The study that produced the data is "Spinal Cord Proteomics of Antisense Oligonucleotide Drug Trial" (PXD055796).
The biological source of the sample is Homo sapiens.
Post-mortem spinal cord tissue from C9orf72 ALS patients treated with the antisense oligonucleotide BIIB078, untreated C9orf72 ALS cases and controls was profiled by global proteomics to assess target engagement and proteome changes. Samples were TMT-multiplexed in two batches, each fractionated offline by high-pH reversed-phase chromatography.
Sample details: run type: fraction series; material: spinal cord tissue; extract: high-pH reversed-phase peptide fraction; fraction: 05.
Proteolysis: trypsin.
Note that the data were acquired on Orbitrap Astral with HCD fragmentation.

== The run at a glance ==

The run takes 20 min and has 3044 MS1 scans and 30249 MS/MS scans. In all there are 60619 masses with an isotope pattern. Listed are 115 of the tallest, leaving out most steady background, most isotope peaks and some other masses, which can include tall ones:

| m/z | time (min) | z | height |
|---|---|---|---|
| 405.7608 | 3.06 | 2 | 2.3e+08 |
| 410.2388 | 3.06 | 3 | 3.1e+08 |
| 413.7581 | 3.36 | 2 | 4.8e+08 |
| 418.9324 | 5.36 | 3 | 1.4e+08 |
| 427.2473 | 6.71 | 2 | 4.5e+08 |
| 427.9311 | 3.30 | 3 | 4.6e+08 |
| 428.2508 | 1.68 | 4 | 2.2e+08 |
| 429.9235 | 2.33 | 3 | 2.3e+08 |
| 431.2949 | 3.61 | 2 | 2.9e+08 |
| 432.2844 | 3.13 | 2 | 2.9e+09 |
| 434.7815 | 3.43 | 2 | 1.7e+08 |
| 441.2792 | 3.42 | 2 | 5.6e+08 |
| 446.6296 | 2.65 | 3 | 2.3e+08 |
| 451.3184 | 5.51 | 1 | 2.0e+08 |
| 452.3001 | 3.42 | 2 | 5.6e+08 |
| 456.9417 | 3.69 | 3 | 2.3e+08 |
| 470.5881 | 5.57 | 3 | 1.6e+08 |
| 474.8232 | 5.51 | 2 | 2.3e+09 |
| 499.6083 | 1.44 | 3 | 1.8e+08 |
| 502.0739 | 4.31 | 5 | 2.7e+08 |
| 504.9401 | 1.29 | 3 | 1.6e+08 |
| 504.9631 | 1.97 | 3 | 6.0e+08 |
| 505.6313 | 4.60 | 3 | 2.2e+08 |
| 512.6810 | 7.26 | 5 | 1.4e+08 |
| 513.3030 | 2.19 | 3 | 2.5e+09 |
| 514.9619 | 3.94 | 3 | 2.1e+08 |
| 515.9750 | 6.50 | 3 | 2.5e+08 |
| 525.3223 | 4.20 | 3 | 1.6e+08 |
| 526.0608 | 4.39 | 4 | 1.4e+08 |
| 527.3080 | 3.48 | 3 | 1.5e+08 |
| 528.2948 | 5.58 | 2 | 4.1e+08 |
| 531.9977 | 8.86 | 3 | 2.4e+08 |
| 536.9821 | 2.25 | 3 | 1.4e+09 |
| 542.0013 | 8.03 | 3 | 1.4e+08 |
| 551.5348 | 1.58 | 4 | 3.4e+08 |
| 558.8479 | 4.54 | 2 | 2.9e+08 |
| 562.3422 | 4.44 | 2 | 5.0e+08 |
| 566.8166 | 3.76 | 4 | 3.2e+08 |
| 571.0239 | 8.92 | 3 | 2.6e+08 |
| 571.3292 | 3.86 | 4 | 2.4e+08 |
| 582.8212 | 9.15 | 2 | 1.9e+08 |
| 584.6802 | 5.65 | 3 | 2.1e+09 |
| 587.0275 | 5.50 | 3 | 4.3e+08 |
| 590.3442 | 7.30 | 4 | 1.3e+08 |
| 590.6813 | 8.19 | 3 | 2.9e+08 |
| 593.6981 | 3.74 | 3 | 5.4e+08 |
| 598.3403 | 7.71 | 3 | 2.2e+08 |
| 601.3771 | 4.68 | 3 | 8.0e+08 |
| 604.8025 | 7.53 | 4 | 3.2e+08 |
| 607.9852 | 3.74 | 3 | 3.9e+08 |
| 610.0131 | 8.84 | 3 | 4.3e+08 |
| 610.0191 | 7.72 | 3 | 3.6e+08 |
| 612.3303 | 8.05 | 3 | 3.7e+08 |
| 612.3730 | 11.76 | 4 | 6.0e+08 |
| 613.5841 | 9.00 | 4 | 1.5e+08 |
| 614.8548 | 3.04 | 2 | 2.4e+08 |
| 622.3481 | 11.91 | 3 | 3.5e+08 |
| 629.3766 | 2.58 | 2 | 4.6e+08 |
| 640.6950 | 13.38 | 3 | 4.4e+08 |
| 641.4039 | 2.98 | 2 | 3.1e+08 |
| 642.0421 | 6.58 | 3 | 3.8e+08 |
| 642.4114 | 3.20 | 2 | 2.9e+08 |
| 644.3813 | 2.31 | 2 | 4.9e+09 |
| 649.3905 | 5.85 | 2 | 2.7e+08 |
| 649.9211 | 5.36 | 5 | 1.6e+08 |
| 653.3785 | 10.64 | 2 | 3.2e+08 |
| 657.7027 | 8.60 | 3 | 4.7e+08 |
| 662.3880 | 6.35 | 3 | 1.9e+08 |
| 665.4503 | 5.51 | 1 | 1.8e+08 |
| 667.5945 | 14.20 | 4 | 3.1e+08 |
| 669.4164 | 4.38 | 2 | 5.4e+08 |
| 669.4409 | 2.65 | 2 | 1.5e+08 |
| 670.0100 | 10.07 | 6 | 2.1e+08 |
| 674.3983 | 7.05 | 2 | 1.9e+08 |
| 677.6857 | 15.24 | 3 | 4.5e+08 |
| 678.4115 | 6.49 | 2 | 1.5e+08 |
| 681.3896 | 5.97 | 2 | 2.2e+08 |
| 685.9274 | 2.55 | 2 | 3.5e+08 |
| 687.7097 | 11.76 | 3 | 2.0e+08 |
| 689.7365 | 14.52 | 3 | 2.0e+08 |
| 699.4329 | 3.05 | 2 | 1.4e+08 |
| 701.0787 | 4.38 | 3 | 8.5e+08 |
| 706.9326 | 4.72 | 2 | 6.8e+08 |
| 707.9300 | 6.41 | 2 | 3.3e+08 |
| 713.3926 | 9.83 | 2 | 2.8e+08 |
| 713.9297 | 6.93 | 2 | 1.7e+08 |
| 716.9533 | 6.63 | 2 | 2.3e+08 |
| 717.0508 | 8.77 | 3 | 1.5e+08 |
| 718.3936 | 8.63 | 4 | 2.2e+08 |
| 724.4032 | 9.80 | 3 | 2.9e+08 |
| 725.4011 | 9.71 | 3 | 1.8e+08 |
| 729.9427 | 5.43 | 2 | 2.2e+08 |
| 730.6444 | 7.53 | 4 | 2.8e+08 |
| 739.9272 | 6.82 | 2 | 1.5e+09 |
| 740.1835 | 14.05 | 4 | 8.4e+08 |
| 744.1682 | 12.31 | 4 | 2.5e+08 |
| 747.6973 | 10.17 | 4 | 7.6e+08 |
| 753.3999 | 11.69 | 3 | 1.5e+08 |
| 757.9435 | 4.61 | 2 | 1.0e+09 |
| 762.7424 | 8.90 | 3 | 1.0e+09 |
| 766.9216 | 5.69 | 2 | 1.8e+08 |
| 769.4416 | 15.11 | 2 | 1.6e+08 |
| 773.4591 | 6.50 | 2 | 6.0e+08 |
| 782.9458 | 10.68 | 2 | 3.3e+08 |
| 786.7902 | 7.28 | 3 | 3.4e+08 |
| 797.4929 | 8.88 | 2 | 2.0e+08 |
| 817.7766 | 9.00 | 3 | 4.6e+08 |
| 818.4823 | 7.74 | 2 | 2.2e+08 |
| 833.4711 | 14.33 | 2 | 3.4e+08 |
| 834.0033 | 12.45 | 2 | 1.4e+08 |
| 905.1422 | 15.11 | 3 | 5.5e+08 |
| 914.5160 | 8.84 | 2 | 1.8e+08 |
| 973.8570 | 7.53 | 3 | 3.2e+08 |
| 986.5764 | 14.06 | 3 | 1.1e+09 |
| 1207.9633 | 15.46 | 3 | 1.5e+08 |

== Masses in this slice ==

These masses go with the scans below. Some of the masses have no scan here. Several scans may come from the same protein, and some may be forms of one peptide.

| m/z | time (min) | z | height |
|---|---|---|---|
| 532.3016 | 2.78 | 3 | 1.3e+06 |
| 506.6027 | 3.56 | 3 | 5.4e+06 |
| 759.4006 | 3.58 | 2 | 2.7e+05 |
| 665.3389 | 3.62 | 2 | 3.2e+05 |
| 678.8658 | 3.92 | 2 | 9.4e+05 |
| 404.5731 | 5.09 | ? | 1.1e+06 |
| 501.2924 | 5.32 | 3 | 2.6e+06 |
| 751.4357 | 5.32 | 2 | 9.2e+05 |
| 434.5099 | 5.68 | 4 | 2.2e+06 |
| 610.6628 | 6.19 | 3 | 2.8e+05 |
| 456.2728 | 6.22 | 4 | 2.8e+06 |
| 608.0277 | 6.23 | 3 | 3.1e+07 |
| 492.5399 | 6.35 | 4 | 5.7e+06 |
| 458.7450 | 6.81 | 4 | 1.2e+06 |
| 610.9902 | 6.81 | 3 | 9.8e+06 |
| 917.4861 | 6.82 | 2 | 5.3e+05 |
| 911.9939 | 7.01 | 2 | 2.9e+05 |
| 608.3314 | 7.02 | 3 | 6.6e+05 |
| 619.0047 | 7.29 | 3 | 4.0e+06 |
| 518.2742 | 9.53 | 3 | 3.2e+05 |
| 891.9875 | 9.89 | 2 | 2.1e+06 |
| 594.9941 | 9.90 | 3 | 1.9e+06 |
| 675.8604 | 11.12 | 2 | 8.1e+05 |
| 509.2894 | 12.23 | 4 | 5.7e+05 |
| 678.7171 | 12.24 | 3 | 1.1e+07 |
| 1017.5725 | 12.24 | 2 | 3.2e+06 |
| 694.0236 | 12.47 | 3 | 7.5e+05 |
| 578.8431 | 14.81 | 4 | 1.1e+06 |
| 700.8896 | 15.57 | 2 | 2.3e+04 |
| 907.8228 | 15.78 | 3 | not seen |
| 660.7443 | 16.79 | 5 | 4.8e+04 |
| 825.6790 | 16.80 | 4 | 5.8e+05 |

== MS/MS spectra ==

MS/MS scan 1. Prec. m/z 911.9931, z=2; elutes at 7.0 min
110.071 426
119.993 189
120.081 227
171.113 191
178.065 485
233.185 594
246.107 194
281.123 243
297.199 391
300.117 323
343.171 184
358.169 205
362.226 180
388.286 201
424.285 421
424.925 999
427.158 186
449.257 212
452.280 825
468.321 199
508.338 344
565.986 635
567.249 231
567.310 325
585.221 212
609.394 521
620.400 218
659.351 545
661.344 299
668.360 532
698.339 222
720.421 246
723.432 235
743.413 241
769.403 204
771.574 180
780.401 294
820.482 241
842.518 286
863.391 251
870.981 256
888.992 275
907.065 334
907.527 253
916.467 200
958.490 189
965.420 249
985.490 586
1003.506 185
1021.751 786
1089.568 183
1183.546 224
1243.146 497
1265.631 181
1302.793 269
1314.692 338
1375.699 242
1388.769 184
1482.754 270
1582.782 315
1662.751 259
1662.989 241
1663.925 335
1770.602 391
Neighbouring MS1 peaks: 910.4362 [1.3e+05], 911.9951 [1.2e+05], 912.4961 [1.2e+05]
Putative IDs: {"(+304.21)-FDTTFSPNTGK(+304.21)": "almost certain"}
Labelled peaks:
| m/z | ion |
|---|---|
| 120.081 | F immonium |
| 424.285 | a1 |
| 452.280 | b1 |
| 508.338 | y2 |
| 567.310 | b2 |
| 609.394 | y3 |
| 668.360 | b3 |
| 723.432 | y4 |
| 769.403 | b4 |
| 820.482 | y5 |
| 907.527 | y6 |
| 916.467 | b5 |
| 985.490 | b6-H2O |
| 1003.506 | b6 |

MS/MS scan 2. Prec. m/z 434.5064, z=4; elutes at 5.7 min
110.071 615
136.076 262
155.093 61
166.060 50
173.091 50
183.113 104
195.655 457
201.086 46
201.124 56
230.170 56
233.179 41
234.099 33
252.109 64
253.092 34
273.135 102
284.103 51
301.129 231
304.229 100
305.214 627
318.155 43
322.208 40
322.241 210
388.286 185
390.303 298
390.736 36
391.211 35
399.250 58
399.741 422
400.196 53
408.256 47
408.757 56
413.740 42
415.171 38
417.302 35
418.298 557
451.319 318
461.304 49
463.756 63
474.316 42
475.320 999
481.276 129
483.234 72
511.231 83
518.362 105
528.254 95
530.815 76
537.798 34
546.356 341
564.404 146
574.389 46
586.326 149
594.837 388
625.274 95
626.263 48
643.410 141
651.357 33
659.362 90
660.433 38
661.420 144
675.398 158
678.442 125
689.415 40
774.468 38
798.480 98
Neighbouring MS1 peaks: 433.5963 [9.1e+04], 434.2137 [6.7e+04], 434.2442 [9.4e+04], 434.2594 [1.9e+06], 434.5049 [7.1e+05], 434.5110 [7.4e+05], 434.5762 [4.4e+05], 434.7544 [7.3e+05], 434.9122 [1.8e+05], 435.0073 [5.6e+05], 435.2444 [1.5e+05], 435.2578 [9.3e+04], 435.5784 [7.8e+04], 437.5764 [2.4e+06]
Putative IDs: {"(+304.21)-IGAEVYHN(-17.03)LK(+304.21)": "more likely than not"}
Labelled peaks:
| m/z | ion |
|---|---|
| 110.071 | H immonium |
| 136.076 | Y immonium |
| 173.091 | internal-AE-CO |
| 201.086 | internal-AE |
| 273.135 | internal-YH-CO |
| 301.129 | internal-YH |
| 305.214 | intact tag |
| 390.303 | a1 |
| 399.741 | y4++ |
| 400.196 | internal-VYH |
| 418.298 | b1 |
| 451.319 | y1 |
| 475.320 | b2 |
| 481.276 | y5++ |
| 511.231 | internal-YHN(-17.03)L |
| 518.362 | a3 |
| 537.798 | b7++ |
| 546.356 | b3 |
| 564.404 | y2 |
| 586.326 | y7-H2O++ |
| 643.410 | y3-H2O |
| 659.362 | y9++ |
| 661.420 | y3 |
| 675.398 | b4 |
| 774.468 | b5 |
| 798.480 | y4 |

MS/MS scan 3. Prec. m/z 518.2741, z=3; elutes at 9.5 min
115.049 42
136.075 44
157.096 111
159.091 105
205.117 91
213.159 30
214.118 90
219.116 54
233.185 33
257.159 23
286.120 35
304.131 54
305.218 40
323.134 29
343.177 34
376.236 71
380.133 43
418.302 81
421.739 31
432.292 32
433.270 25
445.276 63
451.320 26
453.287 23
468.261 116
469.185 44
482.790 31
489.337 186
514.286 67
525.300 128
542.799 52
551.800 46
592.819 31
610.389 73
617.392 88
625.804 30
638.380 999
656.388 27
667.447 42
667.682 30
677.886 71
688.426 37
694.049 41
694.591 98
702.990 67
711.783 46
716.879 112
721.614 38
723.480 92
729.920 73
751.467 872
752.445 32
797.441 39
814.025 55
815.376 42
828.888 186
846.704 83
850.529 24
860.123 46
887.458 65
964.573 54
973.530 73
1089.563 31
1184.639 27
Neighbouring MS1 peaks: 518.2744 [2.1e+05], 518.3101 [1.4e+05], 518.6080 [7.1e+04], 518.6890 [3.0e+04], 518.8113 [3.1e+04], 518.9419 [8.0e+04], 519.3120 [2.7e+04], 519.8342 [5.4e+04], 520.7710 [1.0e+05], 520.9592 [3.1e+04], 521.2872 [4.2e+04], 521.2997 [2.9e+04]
Putative IDs: {"(+304.21)-LAQANGWGVM(+15.99)VS": "about even"}
Labelled peaks:
| m/z | ion |
|---|---|
| 159.091 | W immonium |
| 205.117 | y2 |
| 418.302 | b1 |
| 489.337 | b2 |
| 617.392 | b3 |
| 688.426 | b4 |
| 1184.639 | b9-NH3 |

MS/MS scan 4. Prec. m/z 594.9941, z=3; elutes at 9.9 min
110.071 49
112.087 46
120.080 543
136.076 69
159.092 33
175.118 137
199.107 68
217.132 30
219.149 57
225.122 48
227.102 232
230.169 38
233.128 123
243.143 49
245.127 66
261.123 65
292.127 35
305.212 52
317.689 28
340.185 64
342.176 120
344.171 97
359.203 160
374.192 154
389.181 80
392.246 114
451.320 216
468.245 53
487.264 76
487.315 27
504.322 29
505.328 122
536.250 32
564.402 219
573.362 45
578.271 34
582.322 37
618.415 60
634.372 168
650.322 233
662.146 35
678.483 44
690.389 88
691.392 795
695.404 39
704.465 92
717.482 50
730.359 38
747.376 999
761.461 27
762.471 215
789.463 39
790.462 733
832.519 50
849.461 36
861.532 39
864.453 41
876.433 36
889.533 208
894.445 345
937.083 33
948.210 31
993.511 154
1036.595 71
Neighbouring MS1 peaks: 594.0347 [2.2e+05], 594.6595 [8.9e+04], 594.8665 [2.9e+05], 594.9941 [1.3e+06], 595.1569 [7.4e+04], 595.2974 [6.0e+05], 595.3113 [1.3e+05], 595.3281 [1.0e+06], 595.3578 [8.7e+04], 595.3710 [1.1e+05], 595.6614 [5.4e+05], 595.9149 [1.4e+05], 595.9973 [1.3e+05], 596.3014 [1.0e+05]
Putative IDs: {"(+304.21)-SLEGVVFPYQPSR": "almost certain"}
Labelled peaks:
| m/z | ion |
|---|---|
| 112.087 | R-NH3 immonium |
| 120.080 | F immonium |
| 136.076 | Y immonium |
| 175.118 | y1 |
| 233.128 | internal-PY-CO |
| 245.127 | y2-NH3 |
| 261.123 | internal-PY |
| 292.127 | internal-YQ |
| 305.212 | intact tag |
| 342.176 | y3-NH3 |
| 359.203 | y3 |
| 374.192 | y6++ |
| 389.181 | internal-PYQ |
| 392.246 | b1 |
| 487.264 | y4 |
| 487.315 | b2-H2O |
| 505.328 | b2 |
| 536.250 | internal-FPYQ |
| 634.372 | b3 |
| 650.322 | y5 |
| 691.392 | b4 |
| 747.376 | y6 |
| 762.471 | a5 |
| 790.462 | b5 |
| 861.532 | a6 |
| 876.433 | y7-H2O |
| 889.533 | b6 |
| 894.445 | y7 |
| 993.511 | y8 |
| 1036.595 | b7 |

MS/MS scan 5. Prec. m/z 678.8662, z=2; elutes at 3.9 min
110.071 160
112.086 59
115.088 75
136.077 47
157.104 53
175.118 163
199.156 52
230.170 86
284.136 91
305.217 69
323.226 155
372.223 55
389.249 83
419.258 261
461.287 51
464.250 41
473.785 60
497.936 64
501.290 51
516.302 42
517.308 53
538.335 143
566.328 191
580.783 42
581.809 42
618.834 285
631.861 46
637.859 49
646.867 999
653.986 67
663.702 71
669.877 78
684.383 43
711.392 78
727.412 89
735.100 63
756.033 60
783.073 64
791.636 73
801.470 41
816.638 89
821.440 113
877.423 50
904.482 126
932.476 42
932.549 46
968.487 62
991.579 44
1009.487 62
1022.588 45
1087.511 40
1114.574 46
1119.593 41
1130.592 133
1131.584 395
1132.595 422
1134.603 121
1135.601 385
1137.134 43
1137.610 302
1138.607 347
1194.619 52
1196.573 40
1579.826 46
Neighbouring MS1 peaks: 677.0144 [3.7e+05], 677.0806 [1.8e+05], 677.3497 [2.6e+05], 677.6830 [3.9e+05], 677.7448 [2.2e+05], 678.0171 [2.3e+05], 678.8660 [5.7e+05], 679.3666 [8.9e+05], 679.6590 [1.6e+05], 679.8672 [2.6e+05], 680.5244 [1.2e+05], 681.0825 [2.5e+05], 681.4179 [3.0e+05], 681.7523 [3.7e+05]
Putative IDs: {"(+304.21)-NFPSAM(+15.99)ITR": "about even"}
Labelled peaks:
| m/z | ion |
|---|---|
| 112.086 | R-NH3 immonium |
| 175.118 | y1 |
| 305.217 | intact tag |
| 372.223 | y3-NH3 |
| 389.249 | y3 |
| 419.258 | b1 |
| 538.335 | a2 |
| 566.328 | b2 |
| 646.867 | p-CH4SO++ |
| 727.412 | y7-CH4SO |
| 821.440 | b5 |
| 904.482 | b6-CH4SO |
| 968.487 | b6 |

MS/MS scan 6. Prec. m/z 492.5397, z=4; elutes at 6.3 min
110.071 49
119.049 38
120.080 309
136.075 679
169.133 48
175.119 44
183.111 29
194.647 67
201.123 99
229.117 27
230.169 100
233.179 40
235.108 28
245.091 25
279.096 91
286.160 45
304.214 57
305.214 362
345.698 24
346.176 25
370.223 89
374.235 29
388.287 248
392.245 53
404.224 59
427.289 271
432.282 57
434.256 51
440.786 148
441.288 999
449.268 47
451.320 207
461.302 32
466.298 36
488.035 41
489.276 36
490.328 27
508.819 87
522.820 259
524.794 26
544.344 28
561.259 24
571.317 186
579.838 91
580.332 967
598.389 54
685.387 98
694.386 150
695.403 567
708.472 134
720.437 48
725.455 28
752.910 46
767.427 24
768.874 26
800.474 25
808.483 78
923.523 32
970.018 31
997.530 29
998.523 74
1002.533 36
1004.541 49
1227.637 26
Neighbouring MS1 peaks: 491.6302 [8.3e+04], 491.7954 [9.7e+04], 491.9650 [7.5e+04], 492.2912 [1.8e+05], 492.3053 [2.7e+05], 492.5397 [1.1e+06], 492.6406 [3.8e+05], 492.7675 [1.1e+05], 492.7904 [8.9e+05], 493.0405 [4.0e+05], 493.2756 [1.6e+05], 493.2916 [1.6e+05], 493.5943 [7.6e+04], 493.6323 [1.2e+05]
Putative IDs: {"(+304.21)-SGK(+304.21)YDLD(-18.01)FK(+304.21)": "highly likely"}
Labelled peaks:
| m/z | ion |
|---|---|
| 120.080 | F immonium |
| 136.075 | Y immonium |
| 201.123 | internal-DL-CO |
| 229.117 | internal-DL |
| 245.091 | internal-D(-18.01)F |
| 279.096 | internal-YD |
| 305.214 | intact tag |
| 392.245 | b1 |
| 432.282 | b3-H2O++ |
| 441.288 | b3++ |
| 449.268 | b2 |
| 451.320 | y1 |
| 488.035 | p-H2O++++ |
| 490.328 | internal-GK(+304.21) |
| 522.820 | b4++ |
| 580.332 | b5++ |
| 598.389 | y2 |
| 685.387 | b7++ |
| 695.403 | y3 |
| 808.483 | y4 |
| 923.523 | y5 |

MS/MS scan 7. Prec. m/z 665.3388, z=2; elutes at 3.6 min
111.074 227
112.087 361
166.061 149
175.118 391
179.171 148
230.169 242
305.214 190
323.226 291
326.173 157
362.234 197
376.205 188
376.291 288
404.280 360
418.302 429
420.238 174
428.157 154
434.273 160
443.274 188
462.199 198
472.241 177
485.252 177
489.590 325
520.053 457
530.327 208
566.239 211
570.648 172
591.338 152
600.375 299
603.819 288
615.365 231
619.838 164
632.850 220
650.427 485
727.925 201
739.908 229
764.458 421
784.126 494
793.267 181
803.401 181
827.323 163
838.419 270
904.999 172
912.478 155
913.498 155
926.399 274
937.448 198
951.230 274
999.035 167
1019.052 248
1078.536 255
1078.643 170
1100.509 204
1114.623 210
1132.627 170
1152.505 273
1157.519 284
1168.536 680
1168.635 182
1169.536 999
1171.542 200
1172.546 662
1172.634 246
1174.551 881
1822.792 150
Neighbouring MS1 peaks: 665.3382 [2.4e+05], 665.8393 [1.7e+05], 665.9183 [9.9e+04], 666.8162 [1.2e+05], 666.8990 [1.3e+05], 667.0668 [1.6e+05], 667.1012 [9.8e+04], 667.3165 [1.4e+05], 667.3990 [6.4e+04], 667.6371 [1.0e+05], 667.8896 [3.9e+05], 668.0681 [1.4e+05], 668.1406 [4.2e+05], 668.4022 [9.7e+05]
Putative IDs: {"(+304.21)-VVFNC(+57.02)AC(+57.02)R": "highly likely"}
Labelled peaks:
| m/z | ion |
|---|---|
| 112.087 | R-NH3 immonium |
| 175.118 | y1 |
| 305.214 | intact tag |
| 404.280 | b1 |
| 764.458 | b4 |
| 827.323 | y6 |
| 926.399 | y7 |

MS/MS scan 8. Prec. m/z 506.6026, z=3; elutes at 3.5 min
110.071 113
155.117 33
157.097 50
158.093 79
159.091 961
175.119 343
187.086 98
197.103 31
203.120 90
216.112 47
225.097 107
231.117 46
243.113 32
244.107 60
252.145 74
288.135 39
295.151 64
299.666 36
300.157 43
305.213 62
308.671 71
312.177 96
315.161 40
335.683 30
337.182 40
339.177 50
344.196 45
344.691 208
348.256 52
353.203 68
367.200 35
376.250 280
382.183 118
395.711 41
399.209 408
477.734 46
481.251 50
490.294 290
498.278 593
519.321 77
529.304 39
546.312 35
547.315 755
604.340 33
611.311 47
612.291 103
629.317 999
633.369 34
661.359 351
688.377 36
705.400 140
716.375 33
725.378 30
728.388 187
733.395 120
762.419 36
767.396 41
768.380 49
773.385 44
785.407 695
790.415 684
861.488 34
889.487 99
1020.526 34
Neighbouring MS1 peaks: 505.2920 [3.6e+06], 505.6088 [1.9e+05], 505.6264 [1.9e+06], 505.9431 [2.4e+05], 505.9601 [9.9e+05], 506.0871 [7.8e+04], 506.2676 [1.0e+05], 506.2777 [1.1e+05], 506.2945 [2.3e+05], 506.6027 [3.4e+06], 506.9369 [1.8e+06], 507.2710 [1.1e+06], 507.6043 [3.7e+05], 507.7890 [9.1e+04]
Putative IDs: {"(+304.21)-ANGWGVMVSHR": "almost certain"}
Labelled peaks:
| m/z | ion |
|---|---|
| 110.071 | H immonium |
| 157.097 | internal-GV |
| 158.093 | y1-NH3 |
| 159.091 | W immonium |
| 175.119 | y1 |
| 197.103 | internal-SH-CO |
| 203.120 | internal-VM-CO |
| 216.112 | internal-GW-CO |
| 225.097 | internal-SH |
| 231.117 | internal-VM |
| 244.107 | internal-GW |
| 288.135 | internal-GVM |
| 295.151 | y2-NH3 |
| 305.213 | intact tag |
| 312.177 | y2 |
| 315.161 | y5++ |
| 348.256 | a1 |
| 376.250 | b1 |
| 382.183 | y3-NH3 |
| 399.209 | y3 |
| 477.734 | y8-NH3++ |
| 481.251 | y4-NH3 |
| 490.294 | b2 |
| 498.278 | y4 |
| 519.321 | a3 |
| 529.304 | b3-H2O |
| 547.315 | b3 |
| 611.311 | y5-H2O |
| 612.291 | y5-NH3 |
| 629.317 | y5 |
| 705.400 | a4 |
| 728.388 | y6 |
| 733.395 | b4 |
| 762.419 | a5 |
| 767.396 | y7-H2O |
| 768.380 | y7-NH3 |
| 773.385 | b5-NH3 |
| 785.407 | y7 |
| 790.415 | b5 |
| 861.488 | a6 |
| 889.487 | b6 |
| 1020.526 | b7 |

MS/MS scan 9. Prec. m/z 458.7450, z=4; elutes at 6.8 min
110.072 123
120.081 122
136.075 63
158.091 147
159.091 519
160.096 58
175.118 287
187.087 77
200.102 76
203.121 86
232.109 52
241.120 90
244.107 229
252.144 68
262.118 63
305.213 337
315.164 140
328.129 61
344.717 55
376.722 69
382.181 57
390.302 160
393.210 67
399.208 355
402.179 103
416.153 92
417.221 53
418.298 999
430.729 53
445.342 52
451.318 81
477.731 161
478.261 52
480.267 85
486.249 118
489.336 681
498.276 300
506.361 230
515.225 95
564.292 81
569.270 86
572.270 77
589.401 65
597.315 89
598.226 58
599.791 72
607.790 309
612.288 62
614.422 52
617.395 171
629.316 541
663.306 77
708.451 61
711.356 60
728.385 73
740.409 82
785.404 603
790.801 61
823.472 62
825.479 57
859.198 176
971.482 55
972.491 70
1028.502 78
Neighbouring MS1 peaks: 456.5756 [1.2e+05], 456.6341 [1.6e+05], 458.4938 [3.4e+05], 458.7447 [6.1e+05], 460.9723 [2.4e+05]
Putative IDs: {"(+304.21)-LAQAN(+0.98)GWGVMVSHR selected as M+1": "highly likely"}
Labelled peaks:
| m/z | ion |
|---|---|
| 110.072 | H immonium |
| 158.091 | y1-NH3 |
| 159.091 | W immonium |
| 160.096 | W immonium 13C |
| 175.118 | y1 |
| 200.102 | internal-AQ |
| 244.107 | internal-GW |
| 305.213 | intact tag |
| 315.164 | y5++ |
| 382.181 | y3-NH3 |
| 390.302 | a1 |
| 393.210 | y7++ |
| 399.208 | y3 |
| 416.153 | internal-N(+0.98)GWG |
| 418.298 | b1 |
| 477.731 | y8-NH3++ |
| 480.267 | y4-H2O |
| 486.249 | y8++ |
| 489.336 | b2 |
| 498.276 | y4 |
| 572.270 | y10++ |
| 589.401 | a3 |
| 607.790 | y11++ |
| 612.288 | y5-NH3 |
| 617.395 | b3 |
| 629.316 | y5 |
| 663.306 | y12-NH3++ |
| 711.356 | y6-NH3 |
| 728.385 | y6 |
| 785.404 | y7 |
| 971.482 | y8 |
| 972.491 | y8 13C |
| 1028.502 | y9 |

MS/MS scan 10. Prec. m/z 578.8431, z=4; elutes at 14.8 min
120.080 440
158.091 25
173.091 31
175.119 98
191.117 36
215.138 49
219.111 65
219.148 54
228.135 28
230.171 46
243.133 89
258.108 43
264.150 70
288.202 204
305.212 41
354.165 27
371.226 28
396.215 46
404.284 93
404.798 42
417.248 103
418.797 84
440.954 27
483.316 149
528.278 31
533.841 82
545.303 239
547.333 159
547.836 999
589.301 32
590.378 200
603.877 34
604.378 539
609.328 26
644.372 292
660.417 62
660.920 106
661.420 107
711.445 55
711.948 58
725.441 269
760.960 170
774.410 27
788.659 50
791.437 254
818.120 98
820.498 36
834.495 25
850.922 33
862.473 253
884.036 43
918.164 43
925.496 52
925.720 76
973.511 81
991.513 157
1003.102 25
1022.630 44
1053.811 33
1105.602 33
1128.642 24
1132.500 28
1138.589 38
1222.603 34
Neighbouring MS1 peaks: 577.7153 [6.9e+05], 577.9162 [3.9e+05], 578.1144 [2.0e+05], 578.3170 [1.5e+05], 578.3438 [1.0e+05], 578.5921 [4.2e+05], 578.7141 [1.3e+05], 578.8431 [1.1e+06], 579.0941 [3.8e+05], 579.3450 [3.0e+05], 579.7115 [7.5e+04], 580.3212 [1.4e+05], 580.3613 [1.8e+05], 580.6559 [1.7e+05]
Putative IDs: {"(+304.21)-VK(+304.21)EEIIEAFVQELR selected as M+1": "almost certain"}
Labelled peaks:
| m/z | ion |
|---|---|
| 120.080 | F immonium |
| 158.091 | y1-NH3 |
| 175.119 | y1 |
| 191.117 | internal-AF-CO |
| 215.138 | internal-EI-CO |
| 219.111 | internal-AF |
| 228.135 | internal-VQ |
| 243.133 | internal-EI |
| 258.108 | internal-QE |
| 264.150 | y4-H2O++ |
| 288.202 | y2 |
| 305.212 | intact tag |
| 404.284 | b1 |
| 417.248 | y3 |
| 418.797 | b2++ |
| 483.316 | b3++ |
| 528.278 | y4-NH3 |
| 545.303 | y4 |
| 547.836 | b4++ |
| 604.378 | b5++ |
| 644.372 | y5 |
| 660.920 | b6++ |
| 661.420 | b6++ 13C |
| 725.441 | b7++ |
| 760.960 | b8++ |
| 774.410 | y6-NH3 |
| 791.437 | y6 |
| 834.495 | b9++ |
| 862.473 | y7 |
| 884.036 | b10++ |
| 973.511 | y8-H2O |
| 991.513 | y8 |

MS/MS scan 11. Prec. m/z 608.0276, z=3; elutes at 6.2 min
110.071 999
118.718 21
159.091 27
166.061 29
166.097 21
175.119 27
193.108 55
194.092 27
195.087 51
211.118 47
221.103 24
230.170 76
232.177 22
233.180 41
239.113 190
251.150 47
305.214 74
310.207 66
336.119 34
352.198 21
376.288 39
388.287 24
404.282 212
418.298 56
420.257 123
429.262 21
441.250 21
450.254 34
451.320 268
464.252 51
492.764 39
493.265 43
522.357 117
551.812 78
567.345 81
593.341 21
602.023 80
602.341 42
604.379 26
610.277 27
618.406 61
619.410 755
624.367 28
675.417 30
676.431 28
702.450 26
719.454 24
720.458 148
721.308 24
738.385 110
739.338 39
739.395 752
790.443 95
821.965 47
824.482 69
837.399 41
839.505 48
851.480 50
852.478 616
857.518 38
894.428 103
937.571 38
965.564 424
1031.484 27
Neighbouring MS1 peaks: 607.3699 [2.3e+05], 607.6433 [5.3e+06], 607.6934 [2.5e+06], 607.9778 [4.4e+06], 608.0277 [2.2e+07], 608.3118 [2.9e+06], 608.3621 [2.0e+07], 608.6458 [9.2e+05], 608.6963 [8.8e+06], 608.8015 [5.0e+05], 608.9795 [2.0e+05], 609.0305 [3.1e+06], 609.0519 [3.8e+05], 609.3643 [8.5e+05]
Putative IDs: {"(+304.21)-VYGDIIHTPAK(+304.21)": "almost certain"}
Labelled peaks:
| m/z | ion |
|---|---|
| 110.071 | H immonium |
| 211.118 | internal-HT-CO |
| 221.103 | internal-HT-H2O |
| 239.113 | internal-HT |
| 251.150 | internal-IH |
| 305.214 | intact tag |
| 310.207 | y3++ |
| 336.119 | internal-YGD |
| 352.198 | internal-IHT |
| 376.288 | a1 |
| 404.282 | b1 |
| 420.257 | y5-H2O++ |
| 429.262 | y5++ |
| 451.320 | y1 |
| 522.357 | y2 |
| 551.812 | b7++ |
| 567.345 | b2 |
| 602.023 | p-H2O+++ |
| 602.341 | b8++ |
| 619.410 | y3 |
| 624.367 | b3 |
| 702.450 | y4-H2O |
| 720.458 | y4 |
| 739.395 | b4 |
| 824.482 | a5 |
| 839.505 | y5-H2O |
| 852.478 | b5 |
| 857.518 | y5 |
| 937.571 | a6 |
| 965.564 | b6 |
Likely also present: (+304.21)-LWADHGVQAC(+57.02)FGR [z=3] - y1 175.119, b2 604.379, y5 610.277, b3 675.417, b4 790.443, y7 837.399, y8 894.428, y9 1031.484

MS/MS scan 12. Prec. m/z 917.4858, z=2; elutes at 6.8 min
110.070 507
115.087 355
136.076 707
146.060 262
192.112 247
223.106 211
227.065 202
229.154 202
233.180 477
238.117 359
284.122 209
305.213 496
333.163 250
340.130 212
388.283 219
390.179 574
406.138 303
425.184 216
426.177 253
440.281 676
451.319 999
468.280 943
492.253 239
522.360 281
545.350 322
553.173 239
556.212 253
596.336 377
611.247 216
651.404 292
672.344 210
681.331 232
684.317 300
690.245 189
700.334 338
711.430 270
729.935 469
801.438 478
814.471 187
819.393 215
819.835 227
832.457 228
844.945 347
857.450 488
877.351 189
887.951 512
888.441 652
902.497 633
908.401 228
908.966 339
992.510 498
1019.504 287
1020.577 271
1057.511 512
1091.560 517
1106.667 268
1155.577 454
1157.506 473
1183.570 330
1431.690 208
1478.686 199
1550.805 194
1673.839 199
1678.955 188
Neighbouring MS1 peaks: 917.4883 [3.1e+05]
Putative IDs: {"(+304.21)-YQFNYYEAK(+304.21)": "almost certain"}
Labelled peaks:
| m/z | ion |
|---|---|
| 136.076 | Y immonium |
| 305.213 | intact tag |
| 390.179 | internal-QFN |
| 425.184 | internal-FNY |
| 440.281 | a1 |
| 451.319 | y1 |
| 468.280 | b1 |
| 522.360 | y2 |
| 596.336 | b2 |
| 651.404 | y3 |
| 814.471 | y4 |
| 857.450 | b4 |
| 908.966 | p-NH3++ |
| 1091.560 | y6 |
| 1155.577 | a6 |
| 1183.570 | b6 |

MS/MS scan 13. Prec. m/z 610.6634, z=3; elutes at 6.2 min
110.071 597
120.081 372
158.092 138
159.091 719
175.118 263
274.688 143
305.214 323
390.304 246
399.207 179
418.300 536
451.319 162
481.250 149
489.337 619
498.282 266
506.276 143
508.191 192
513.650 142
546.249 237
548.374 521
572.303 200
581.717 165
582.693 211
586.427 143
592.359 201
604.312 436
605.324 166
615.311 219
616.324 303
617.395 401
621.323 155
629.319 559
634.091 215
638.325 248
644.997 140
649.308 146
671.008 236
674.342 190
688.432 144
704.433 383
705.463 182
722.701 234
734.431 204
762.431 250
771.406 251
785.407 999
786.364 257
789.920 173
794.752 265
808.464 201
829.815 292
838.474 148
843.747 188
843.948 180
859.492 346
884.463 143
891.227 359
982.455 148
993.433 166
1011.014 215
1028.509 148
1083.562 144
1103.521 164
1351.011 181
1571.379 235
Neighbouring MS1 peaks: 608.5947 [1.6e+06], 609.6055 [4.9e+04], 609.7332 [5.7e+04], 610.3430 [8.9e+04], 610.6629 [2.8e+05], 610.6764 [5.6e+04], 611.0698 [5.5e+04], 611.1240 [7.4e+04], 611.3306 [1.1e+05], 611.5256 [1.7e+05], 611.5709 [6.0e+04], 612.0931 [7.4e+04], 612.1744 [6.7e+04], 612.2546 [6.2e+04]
Relative to scan 8, this peptide measures about 312.18 Da heavier. The peaks in common include scan 8's y1, y3, y4, y5 and y7. Moved by the same mass: scan 8's b1 to 688.432 (b4 here), b3 to 859.492 (b6 here).
Putative IDs: {"(+304.21)-LAQANGWGVMVSHR": "almost certain"}
Labelled peaks:
| m/z | ion |
|---|---|
| 110.071 | H immonium |
| 158.092 | y1-NH3 |
| 159.091 | W immonium |
| 175.118 | y1 |
| 305.214 | intact tag |
| 390.304 | a1 |
| 399.207 | y3 |
| 418.300 | b1 |
| 481.250 | y4-NH3 |
| 489.337 | b2 |
| 498.282 | y4 |
| 617.395 | b3 |
| 629.319 | y5 |
| 688.432 | b4 |
| 785.407 | y7 |
| 859.492 | b6 |
| 1028.509 | y9 |

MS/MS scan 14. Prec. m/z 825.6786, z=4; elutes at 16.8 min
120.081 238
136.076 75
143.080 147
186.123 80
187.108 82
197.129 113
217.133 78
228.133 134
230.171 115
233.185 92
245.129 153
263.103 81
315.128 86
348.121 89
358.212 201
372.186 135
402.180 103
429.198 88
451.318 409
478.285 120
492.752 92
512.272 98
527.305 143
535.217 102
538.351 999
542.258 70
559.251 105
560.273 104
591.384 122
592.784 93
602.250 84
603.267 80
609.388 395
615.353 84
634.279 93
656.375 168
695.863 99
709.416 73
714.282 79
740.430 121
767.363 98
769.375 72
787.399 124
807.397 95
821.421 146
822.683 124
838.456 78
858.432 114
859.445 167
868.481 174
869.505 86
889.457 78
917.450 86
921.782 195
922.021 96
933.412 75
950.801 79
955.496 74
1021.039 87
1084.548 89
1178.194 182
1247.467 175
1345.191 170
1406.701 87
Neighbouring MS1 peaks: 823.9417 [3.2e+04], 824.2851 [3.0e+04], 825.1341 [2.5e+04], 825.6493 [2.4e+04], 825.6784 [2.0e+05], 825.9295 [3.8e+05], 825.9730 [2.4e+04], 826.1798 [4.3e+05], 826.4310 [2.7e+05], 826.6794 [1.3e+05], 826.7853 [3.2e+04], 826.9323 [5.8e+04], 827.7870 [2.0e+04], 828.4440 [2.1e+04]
Putative IDs: {"VSMELGGLAPFIVFDSANVDQAVAGAMASK(+304.21)": "highly likely"}
Labelled peaks:
| m/z | ion |
|---|---|
| 120.081 | F immonium |
| 187.108 | b2 |
| 228.133 | internal-LGG |
| 315.128 | internal-DQA |
| 348.121 | internal-SME |
| 358.212 | internal-PFI |
| 372.186 | internal-SANV |
| 451.318 | y1 |
| 538.351 | y2 |
| 542.258 | b5-H2O |
| 560.273 | b5 |
| 591.384 | y3-H2O |
| 609.388 | y3 |
| 740.430 | y4 |
| 787.399 | b8 |
| 821.421 | p-NH3++++ |
| 858.432 | b9 |
| 868.481 | y6 |
| 955.496 | b10 |
| 1084.548 | b11-H2O |

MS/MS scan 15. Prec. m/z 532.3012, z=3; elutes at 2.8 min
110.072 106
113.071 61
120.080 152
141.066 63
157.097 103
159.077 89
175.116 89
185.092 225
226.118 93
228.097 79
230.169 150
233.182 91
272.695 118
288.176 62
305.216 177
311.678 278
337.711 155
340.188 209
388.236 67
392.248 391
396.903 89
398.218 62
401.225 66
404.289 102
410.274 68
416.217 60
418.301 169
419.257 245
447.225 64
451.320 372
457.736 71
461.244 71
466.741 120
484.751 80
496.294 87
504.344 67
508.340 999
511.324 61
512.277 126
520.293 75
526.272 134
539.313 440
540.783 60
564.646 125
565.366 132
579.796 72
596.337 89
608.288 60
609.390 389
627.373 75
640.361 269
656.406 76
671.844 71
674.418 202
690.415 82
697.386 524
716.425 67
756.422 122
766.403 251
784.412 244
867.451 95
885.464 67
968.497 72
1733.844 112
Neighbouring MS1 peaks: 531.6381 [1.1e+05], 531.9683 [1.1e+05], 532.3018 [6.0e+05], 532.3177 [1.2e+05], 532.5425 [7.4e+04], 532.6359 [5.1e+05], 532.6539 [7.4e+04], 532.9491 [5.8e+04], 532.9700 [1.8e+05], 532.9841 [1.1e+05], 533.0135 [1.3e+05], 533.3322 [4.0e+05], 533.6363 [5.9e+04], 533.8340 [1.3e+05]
Putative IDs: {"(+304.21)-SFTGSTTTGK(+304.21)": "almost certain"}
Labelled peaks:
| m/z | ion |
|---|---|
| 120.080 | F immonium |
| 141.066 | internal-TG-H2O |
| 159.077 | internal-TG |
| 305.216 | intact tag |
| 392.248 | b1 |
| 451.320 | y1 |
| 508.340 | y2 |
| 511.324 | a2 |
| 520.293 | y8-NH3++ |
| 539.313 | b2 |
| 609.390 | y3 |
| 640.361 | b3 |
| 697.386 | b4 |
| 756.422 | a5 |
| 766.403 | b5-H2O |
| 784.412 | b5 |
| 867.451 | b6-H2O |
| 885.464 | b6 |
| 968.497 | b7-H2O |

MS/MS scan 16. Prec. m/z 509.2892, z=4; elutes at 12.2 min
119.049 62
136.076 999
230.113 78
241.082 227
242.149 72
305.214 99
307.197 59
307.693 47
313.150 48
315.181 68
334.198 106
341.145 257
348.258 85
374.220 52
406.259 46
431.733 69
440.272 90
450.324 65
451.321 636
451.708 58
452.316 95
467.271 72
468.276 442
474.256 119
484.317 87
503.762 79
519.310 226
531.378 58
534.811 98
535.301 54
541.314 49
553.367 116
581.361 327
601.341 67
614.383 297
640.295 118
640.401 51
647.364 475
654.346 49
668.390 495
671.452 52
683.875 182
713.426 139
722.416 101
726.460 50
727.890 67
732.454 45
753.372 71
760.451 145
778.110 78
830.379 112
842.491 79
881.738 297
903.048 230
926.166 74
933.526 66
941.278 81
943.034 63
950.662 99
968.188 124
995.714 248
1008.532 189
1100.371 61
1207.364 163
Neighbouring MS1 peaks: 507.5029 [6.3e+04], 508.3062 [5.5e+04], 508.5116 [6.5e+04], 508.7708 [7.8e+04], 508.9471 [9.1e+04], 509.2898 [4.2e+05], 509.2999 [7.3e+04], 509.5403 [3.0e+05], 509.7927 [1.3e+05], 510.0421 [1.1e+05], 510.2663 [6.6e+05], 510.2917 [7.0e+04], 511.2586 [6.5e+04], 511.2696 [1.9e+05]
Putative IDs: {"(+304.21)-YISPDQLADLYK(+304.21)": "almost certain"}
Labelled peaks:
| m/z | ion |
|---|---|
| 136.076 | Y immonium |
| 242.149 | internal-QL |
| 305.214 | intact tag |
| 307.693 | y2++ |
| 341.145 | internal-PDQ |
| 451.321 | y1 |
| 468.276 | b1 |
| 553.367 | a2 |
| 581.361 | b2 |
| 614.383 | y2 |
| 640.295 | internal-PDQLAD |
| 640.401 | a3 |
| 668.390 | b3 |
| 683.875 | y9++ |
| 842.491 | y4 |
| 1008.532 | b6 |

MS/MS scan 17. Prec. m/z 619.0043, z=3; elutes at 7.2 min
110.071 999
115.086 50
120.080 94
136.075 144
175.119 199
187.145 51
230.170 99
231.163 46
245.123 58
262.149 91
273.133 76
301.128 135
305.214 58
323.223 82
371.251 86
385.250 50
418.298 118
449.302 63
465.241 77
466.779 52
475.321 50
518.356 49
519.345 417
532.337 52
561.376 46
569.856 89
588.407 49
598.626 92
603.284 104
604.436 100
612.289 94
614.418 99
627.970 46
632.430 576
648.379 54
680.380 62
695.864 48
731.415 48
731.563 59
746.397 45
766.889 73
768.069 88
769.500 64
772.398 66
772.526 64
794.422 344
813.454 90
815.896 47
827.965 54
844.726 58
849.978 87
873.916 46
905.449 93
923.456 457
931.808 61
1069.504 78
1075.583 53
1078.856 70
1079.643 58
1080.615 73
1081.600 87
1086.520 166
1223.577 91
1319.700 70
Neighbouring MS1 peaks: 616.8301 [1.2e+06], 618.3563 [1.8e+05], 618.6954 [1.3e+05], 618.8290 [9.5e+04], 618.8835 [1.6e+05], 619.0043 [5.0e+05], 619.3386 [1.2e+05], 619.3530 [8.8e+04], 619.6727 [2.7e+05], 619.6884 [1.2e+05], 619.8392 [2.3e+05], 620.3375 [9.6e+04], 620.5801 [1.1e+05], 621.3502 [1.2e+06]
Putative IDs: {"(+304.21)-LTIHYENGFTISR": "almost certain"}
Labelled peaks:
| m/z | ion |
|---|---|
| 110.071 | H immonium |
| 120.080 | F immonium |
| 136.075 | Y immonium |
| 175.119 | y1 |
| 245.123 | y2-NH3 |
| 262.149 | y2 |
| 273.133 | internal-HY-CO |
| 301.128 | internal-HY |
| 305.214 | intact tag |
| 385.250 | b4++ |
| 418.298 | b1 |
| 466.779 | b5++ |
| 519.345 | b2 |
| 603.284 | y10-H2O++ |
| 604.436 | a3 |
| 612.289 | y10++ |
| 614.418 | b3-H2O |
| 632.430 | b3 |
| 794.422 | y7 |
| 905.449 | y8-H2O |
| 923.456 | y8 |
| 1086.520 | y9 |
| 1223.577 | y10 |

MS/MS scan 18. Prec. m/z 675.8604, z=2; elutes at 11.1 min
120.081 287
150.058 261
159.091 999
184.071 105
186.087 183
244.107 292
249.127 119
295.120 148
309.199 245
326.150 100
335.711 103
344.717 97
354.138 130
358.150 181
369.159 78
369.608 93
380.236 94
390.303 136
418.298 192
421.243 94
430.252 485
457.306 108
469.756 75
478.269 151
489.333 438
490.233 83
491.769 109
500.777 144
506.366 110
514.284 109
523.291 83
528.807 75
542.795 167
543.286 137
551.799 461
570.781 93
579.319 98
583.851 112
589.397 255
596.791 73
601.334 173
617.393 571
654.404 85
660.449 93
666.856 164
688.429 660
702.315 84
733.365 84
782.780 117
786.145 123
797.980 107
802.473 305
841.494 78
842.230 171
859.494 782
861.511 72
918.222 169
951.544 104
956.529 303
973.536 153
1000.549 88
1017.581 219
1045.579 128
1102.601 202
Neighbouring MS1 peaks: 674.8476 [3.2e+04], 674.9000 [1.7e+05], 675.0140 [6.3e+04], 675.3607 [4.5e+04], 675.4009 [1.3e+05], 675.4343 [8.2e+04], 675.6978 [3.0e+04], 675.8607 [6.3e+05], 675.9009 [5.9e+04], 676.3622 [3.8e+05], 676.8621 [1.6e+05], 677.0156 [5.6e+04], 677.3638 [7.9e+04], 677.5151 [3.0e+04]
Against scan 13, this peptide measures about 479.26 Da lighter. Shared peaks include that scan's b1, b2, b3, b4 and b6. Moved by the same mass: scan 13's y5 to 150.058 (y1 here).
Putative IDs: {"(+304.21)-LAQANGWGVM": "almost certain"}
Labelled peaks:
| m/z | ion |
|---|---|
| 150.058 | y1 |
| 159.091 | W immonium |
| 186.087 | internal-AN |
| 244.107 | internal-GW |
| 249.127 | y2 |
| 358.150 | internal-NGW |
| 390.303 | a1 |
| 418.298 | b1 |
| 489.333 | b2 |
| 589.397 | a3 |
| 617.393 | b3 |
| 666.856 | p-H2O++ |
| 688.429 | b4 |
| 802.473 | b5 |
| 859.494 | b6 |
| 1017.581 | a7 |
| 1045.579 | b7 |
| 1102.601 | b8 |

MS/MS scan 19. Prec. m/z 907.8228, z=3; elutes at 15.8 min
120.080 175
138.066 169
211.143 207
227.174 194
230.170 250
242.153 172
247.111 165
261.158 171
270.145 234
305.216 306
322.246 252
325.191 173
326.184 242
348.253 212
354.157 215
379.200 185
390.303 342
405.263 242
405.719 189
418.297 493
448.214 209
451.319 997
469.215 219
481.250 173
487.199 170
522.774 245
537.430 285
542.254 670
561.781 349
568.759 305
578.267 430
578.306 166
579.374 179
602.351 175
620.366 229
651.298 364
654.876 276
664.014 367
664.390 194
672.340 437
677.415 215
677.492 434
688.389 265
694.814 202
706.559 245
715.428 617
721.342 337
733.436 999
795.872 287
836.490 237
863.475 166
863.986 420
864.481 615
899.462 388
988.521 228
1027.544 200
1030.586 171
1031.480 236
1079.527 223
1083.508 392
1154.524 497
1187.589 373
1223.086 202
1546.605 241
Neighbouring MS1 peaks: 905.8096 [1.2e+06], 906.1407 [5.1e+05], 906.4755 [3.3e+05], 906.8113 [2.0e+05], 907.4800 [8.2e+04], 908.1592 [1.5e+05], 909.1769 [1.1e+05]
Putative IDs: {"(+304.21)-SSM(+15.99)NVDEAFSSLARDILLK(+304.21) selected as M+1": "about even"}
Labelled peaks:
| m/z | ion |
|---|---|
| 120.080 | F immonium |
| 305.216 | intact tag |
| 451.319 | y1 |
| 677.492 | y3 |
| 1083.508 | b7 |
| 1154.524 | b8 |

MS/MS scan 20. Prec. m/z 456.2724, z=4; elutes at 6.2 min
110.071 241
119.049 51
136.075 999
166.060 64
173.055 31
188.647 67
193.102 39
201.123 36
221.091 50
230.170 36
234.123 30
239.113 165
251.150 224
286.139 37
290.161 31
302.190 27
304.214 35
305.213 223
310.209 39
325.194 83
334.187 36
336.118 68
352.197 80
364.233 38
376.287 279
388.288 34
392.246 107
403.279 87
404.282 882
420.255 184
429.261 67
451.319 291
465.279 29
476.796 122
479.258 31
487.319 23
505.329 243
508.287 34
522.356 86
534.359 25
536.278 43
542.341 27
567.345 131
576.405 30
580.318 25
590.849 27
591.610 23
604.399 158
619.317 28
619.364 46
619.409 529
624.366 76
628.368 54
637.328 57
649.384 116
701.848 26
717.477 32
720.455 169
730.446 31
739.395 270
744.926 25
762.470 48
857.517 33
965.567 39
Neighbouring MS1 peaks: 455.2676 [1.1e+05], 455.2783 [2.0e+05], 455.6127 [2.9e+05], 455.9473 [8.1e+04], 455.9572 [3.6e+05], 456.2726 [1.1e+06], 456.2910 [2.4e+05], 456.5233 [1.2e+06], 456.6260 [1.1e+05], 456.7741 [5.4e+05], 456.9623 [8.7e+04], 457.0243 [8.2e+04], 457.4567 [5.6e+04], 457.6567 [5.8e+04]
Same neutral mass as scan 11, in a different charge state and at about the same time. Recurring here: that scan's b6, y1, y2, y3, y3++, y4, y5 and y5++.
Putative IDs: {"(+304.21)-VYGDIIHTPAK(+304.21)": "almost certain"}
Labelled peaks:
| m/z | ion |
|---|---|
| 110.071 | H immonium |
| 136.075 | Y immonium |
| 173.055 | internal-GD |
| 221.091 | internal-YG |
| 239.113 | internal-HT |
| 251.150 | internal-IH |
| 286.139 | internal-GDI |
| 305.213 | intact tag |
| 310.209 | y3++ |
| 334.187 | internal-IHT-H2O |
| 336.118 | internal-YGD |
| 352.197 | internal-IHT |
| 364.233 | internal-IIH |
| 376.287 | a1 |
| 404.282 | b1 |
| 420.255 | y5-H2O++ |
| 429.261 | y5++ |
| 451.319 | y1 |
| 465.279 | internal-IIHT |
| 476.796 | y6-H2O++ |
| 479.258 | internal-DIIH |
| 505.329 | y2-NH3 |
| 522.356 | y2 |
| 542.341 | y7++ |
| 567.345 | b2 |
| 590.849 | y8-H2O++ |
| 619.364 | y9-H2O++ |
| 619.409 | y3 |
| 624.366 | b3 |
| 628.368 | y9++ |
| 720.455 | y4 |
| 739.395 | b4 |
| 857.517 | y5 |
| 965.567 | b6 |

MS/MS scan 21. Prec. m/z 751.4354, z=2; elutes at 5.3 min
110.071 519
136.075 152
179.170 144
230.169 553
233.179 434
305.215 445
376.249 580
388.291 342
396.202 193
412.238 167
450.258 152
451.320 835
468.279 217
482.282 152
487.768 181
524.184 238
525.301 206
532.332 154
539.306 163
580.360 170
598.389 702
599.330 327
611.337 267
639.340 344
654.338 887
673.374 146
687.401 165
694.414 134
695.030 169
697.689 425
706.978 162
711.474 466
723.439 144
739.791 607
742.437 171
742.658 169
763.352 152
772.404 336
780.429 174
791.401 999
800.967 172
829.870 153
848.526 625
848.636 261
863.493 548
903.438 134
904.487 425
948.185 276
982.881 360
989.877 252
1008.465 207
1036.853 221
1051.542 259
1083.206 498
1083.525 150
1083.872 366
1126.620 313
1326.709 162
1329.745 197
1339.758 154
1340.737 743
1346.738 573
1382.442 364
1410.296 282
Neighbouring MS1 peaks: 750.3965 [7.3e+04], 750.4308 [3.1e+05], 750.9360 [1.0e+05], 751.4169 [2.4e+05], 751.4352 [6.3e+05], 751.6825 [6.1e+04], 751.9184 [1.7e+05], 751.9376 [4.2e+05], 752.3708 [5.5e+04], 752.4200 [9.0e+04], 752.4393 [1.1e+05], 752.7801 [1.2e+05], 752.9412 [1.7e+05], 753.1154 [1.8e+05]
Putative IDs: {"(+304.21)-AYDHLFK(+304.21)": "almost certain"}
Labelled peaks:
| m/z | ion |
|---|---|
| 110.071 | H immonium |
| 136.075 | Y immonium |
| 305.215 | intact tag |
| 376.249 | b1 |
| 396.202 | b4++ |
| 451.320 | y1 |
| 482.282 | y5++ |
| 539.306 | b2 |
| 598.389 | y2 |
| 654.338 | b3 |
| 711.474 | y3 |
| 742.437 | p-H2O++ |
| 791.401 | b4 |
| 848.526 | y4 |
| 904.487 | b5 |
| 1051.542 | b6 |
| 1126.620 | y6 |

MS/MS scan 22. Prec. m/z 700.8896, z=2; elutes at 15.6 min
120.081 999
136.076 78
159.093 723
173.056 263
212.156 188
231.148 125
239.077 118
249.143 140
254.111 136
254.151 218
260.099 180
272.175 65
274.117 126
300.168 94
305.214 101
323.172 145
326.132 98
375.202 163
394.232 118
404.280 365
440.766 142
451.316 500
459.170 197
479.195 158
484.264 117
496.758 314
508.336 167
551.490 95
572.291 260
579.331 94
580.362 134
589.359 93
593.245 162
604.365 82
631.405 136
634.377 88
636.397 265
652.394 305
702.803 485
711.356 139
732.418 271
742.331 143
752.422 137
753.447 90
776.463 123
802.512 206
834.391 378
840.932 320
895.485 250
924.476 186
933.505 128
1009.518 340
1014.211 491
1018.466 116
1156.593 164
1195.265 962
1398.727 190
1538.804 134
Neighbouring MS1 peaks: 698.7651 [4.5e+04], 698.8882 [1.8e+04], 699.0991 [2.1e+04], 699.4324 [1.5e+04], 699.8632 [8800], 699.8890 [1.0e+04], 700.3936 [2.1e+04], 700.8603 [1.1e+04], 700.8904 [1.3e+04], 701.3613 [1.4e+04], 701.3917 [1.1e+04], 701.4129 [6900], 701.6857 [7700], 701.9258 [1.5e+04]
Putative IDs: unassigned

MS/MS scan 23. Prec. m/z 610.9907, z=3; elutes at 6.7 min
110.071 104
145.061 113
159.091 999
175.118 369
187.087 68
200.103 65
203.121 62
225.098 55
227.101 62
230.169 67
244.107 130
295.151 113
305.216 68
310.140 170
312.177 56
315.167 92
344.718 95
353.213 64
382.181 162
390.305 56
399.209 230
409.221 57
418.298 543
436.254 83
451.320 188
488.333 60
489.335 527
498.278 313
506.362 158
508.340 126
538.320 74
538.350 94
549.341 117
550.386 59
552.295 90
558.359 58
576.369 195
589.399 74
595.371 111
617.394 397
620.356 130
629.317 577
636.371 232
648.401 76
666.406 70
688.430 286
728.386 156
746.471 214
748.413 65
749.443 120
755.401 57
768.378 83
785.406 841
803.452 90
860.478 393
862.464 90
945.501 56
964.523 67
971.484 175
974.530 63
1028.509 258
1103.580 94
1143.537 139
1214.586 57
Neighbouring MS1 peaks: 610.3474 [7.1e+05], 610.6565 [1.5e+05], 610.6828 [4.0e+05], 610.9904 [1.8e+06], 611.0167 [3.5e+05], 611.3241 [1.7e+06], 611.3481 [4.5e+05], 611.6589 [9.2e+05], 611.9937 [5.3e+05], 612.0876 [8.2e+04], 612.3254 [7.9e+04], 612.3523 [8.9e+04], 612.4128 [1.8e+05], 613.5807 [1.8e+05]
Against scan 13, the neutral mass is about 0.98 Da heavier. The peaks in common include that scan's b3, b4, y1, y3, y4, y5, y7 and y9. Moved by the same mass: scan 13's b6 to 860.478.
Putative IDs: {"(+304.21)-LAQAN(+0.98)GWGVMVSHR": "almost certain"}
Labelled peaks:
| m/z | ion |
|---|---|
| 110.071 | H immonium |
| 159.091 | W immonium |
| 175.118 | y1 |
| 200.103 | internal-AQ |
| 225.098 | internal-SH |
| 244.107 | internal-GW |
| 295.151 | y2-NH3 |
| 305.216 | intact tag |
| 312.177 | y2 |
| 382.181 | y3-NH3 |
| 390.305 | a1 |
| 399.209 | y3 |
| 418.298 | b1 |
| 489.335 | b2 |
| 498.278 | y4 |
| 589.399 | a3 |
| 617.394 | b3 |
| 629.317 | y5 |
| 688.430 | b4 |
| 728.386 | y6 |
| 768.378 | y7-NH3 |
| 785.406 | y7 |
| 803.452 | b5 |
| 860.478 | b6 |
| 971.484 | y8 |
| 1028.509 | y9 |
| 1103.580 | b8 |
| 1143.537 | y10 |

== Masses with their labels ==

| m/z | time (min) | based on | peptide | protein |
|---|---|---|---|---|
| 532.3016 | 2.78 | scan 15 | (+304.21)-SFTGSTTTGK(+304.21) | ALDH5A1 |
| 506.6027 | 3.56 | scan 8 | (+304.21)-ANGWGVMVSHR | ENO1 |
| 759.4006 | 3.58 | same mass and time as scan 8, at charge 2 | (+304.21)-ANGWGVMVSHR | ENO1 |
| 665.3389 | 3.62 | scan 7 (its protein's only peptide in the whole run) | (+304.21)-VVFNC(+57.02)AC(+57.02)R | SIPA1 (rests on one peptide) |
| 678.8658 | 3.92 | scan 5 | (+304.21)-NFPSAM(+15.99)ITR (uncertain) | ALDH5A1, if the peptide is right |
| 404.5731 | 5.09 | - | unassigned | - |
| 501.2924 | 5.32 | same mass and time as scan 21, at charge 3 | (+304.21)-AYDHLFK(+304.21) | RAB13 |
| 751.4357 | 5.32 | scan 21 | (+304.21)-AYDHLFK(+304.21) | RAB13 |
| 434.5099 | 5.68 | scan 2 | (+304.21)-IGAEVYHN(-17.03)LK(+304.21) (uncertain) | ENO1, if the peptide is right |
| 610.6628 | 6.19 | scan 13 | (+304.21)-LAQANGWGVMVSHR | ENO1 |
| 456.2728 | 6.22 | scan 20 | (+304.21)-VYGDIIHTPAK(+304.21) | ALDH5A1 |
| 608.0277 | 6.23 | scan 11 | (+304.21)-VYGDIIHTPAK(+304.21) | ALDH5A1 |
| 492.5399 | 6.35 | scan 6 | (+304.21)-SGK(+304.21)YDLD(-18.01)FK(+304.21) | ENO1 |
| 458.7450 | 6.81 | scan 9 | (+304.21)-LAQAN(+0.98)GWGVMVSHR selected as M+1 | ENO1 |
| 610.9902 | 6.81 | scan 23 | (+304.21)-LAQAN(+0.98)GWGVMVSHR | ENO1 |
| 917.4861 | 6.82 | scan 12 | (+304.21)-YQFNYYEAK(+304.21) | HAPLN2 |
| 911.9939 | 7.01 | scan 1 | (+304.21)-FDTTFSPNTGK(+304.21) | VDAC2 |
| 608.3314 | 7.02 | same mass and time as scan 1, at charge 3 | (+304.21)-FDTTFSPNTGK(+304.21) | VDAC2 |
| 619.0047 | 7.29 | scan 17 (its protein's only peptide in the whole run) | (+304.21)-LTIHYENGFTISR | SNTB2 (rests on one peptide) |
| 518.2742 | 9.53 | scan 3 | (+304.21)-LAQANGWGVM(+15.99)VS (uncertain) | ENO1, if the peptide is right |
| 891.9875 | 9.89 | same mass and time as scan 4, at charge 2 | (+304.21)-SLEGVVFPYQPSR | HAPLN2 |
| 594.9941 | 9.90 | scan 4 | (+304.21)-SLEGVVFPYQPSR | HAPLN2 |
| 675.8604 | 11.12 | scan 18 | (+304.21)-LAQANGWGVM | ENO1 |
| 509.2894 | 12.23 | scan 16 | (+304.21)-YISPDQLADLYK(+304.21) | ENO1 |
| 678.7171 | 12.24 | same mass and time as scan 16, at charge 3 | (+304.21)-YISPDQLADLYK(+304.21) | ENO1 |
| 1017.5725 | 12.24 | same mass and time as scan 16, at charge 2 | (+304.21)-YISPDQLADLYK(+304.21) | ENO1 |
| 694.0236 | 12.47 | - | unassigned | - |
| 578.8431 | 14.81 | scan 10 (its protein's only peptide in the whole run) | (+304.21)-VK(+304.21)EEIIEAFVQELR selected as M+1 | VASP (rests on one peptide) |
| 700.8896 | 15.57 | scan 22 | unassigned | - |
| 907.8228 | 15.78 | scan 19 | (+304.21)-SSM(+15.99)NVDEAFSSLARDILLK(+304.21) selected as M+1 (only a guess) | RAB13, if the peptide is right |
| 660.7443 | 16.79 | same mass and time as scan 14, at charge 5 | VSMELGGLAPFIVFDSANVDQAVAGAMASK(+304.21) | ALDH5A1 |
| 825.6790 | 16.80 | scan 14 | VSMELGGLAPFIVFDSANVDQAVAGAMASK(+304.21) | ALDH5A1 |

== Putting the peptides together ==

- Scans 4 and 12: 2 peptides of Hyaluronan and proteoglycan link protein 2 (HAPLN2, Q9GZV7). These scans cover residues 144-156 and 159-167 of its 340 residues.
- Scans 6, 8, 9, 13, 16, 18 and 23: 5 peptides of Alpha-enolase (ENO1, P06733). These scans cover residues 254-262, 270-281 and 359-372 of its 434 residues. Scans 2 and 3 may belong here too.
- Scans 11, 14, 15 and 20: 3 peptides of Succinate-semialdehyde dehydrogenase, mitochondrial (ALDH5A1, P51649). These scans cover residues 174-184, 281-290 and 303-332 of its 535 residues. Scan 5 may belong here too.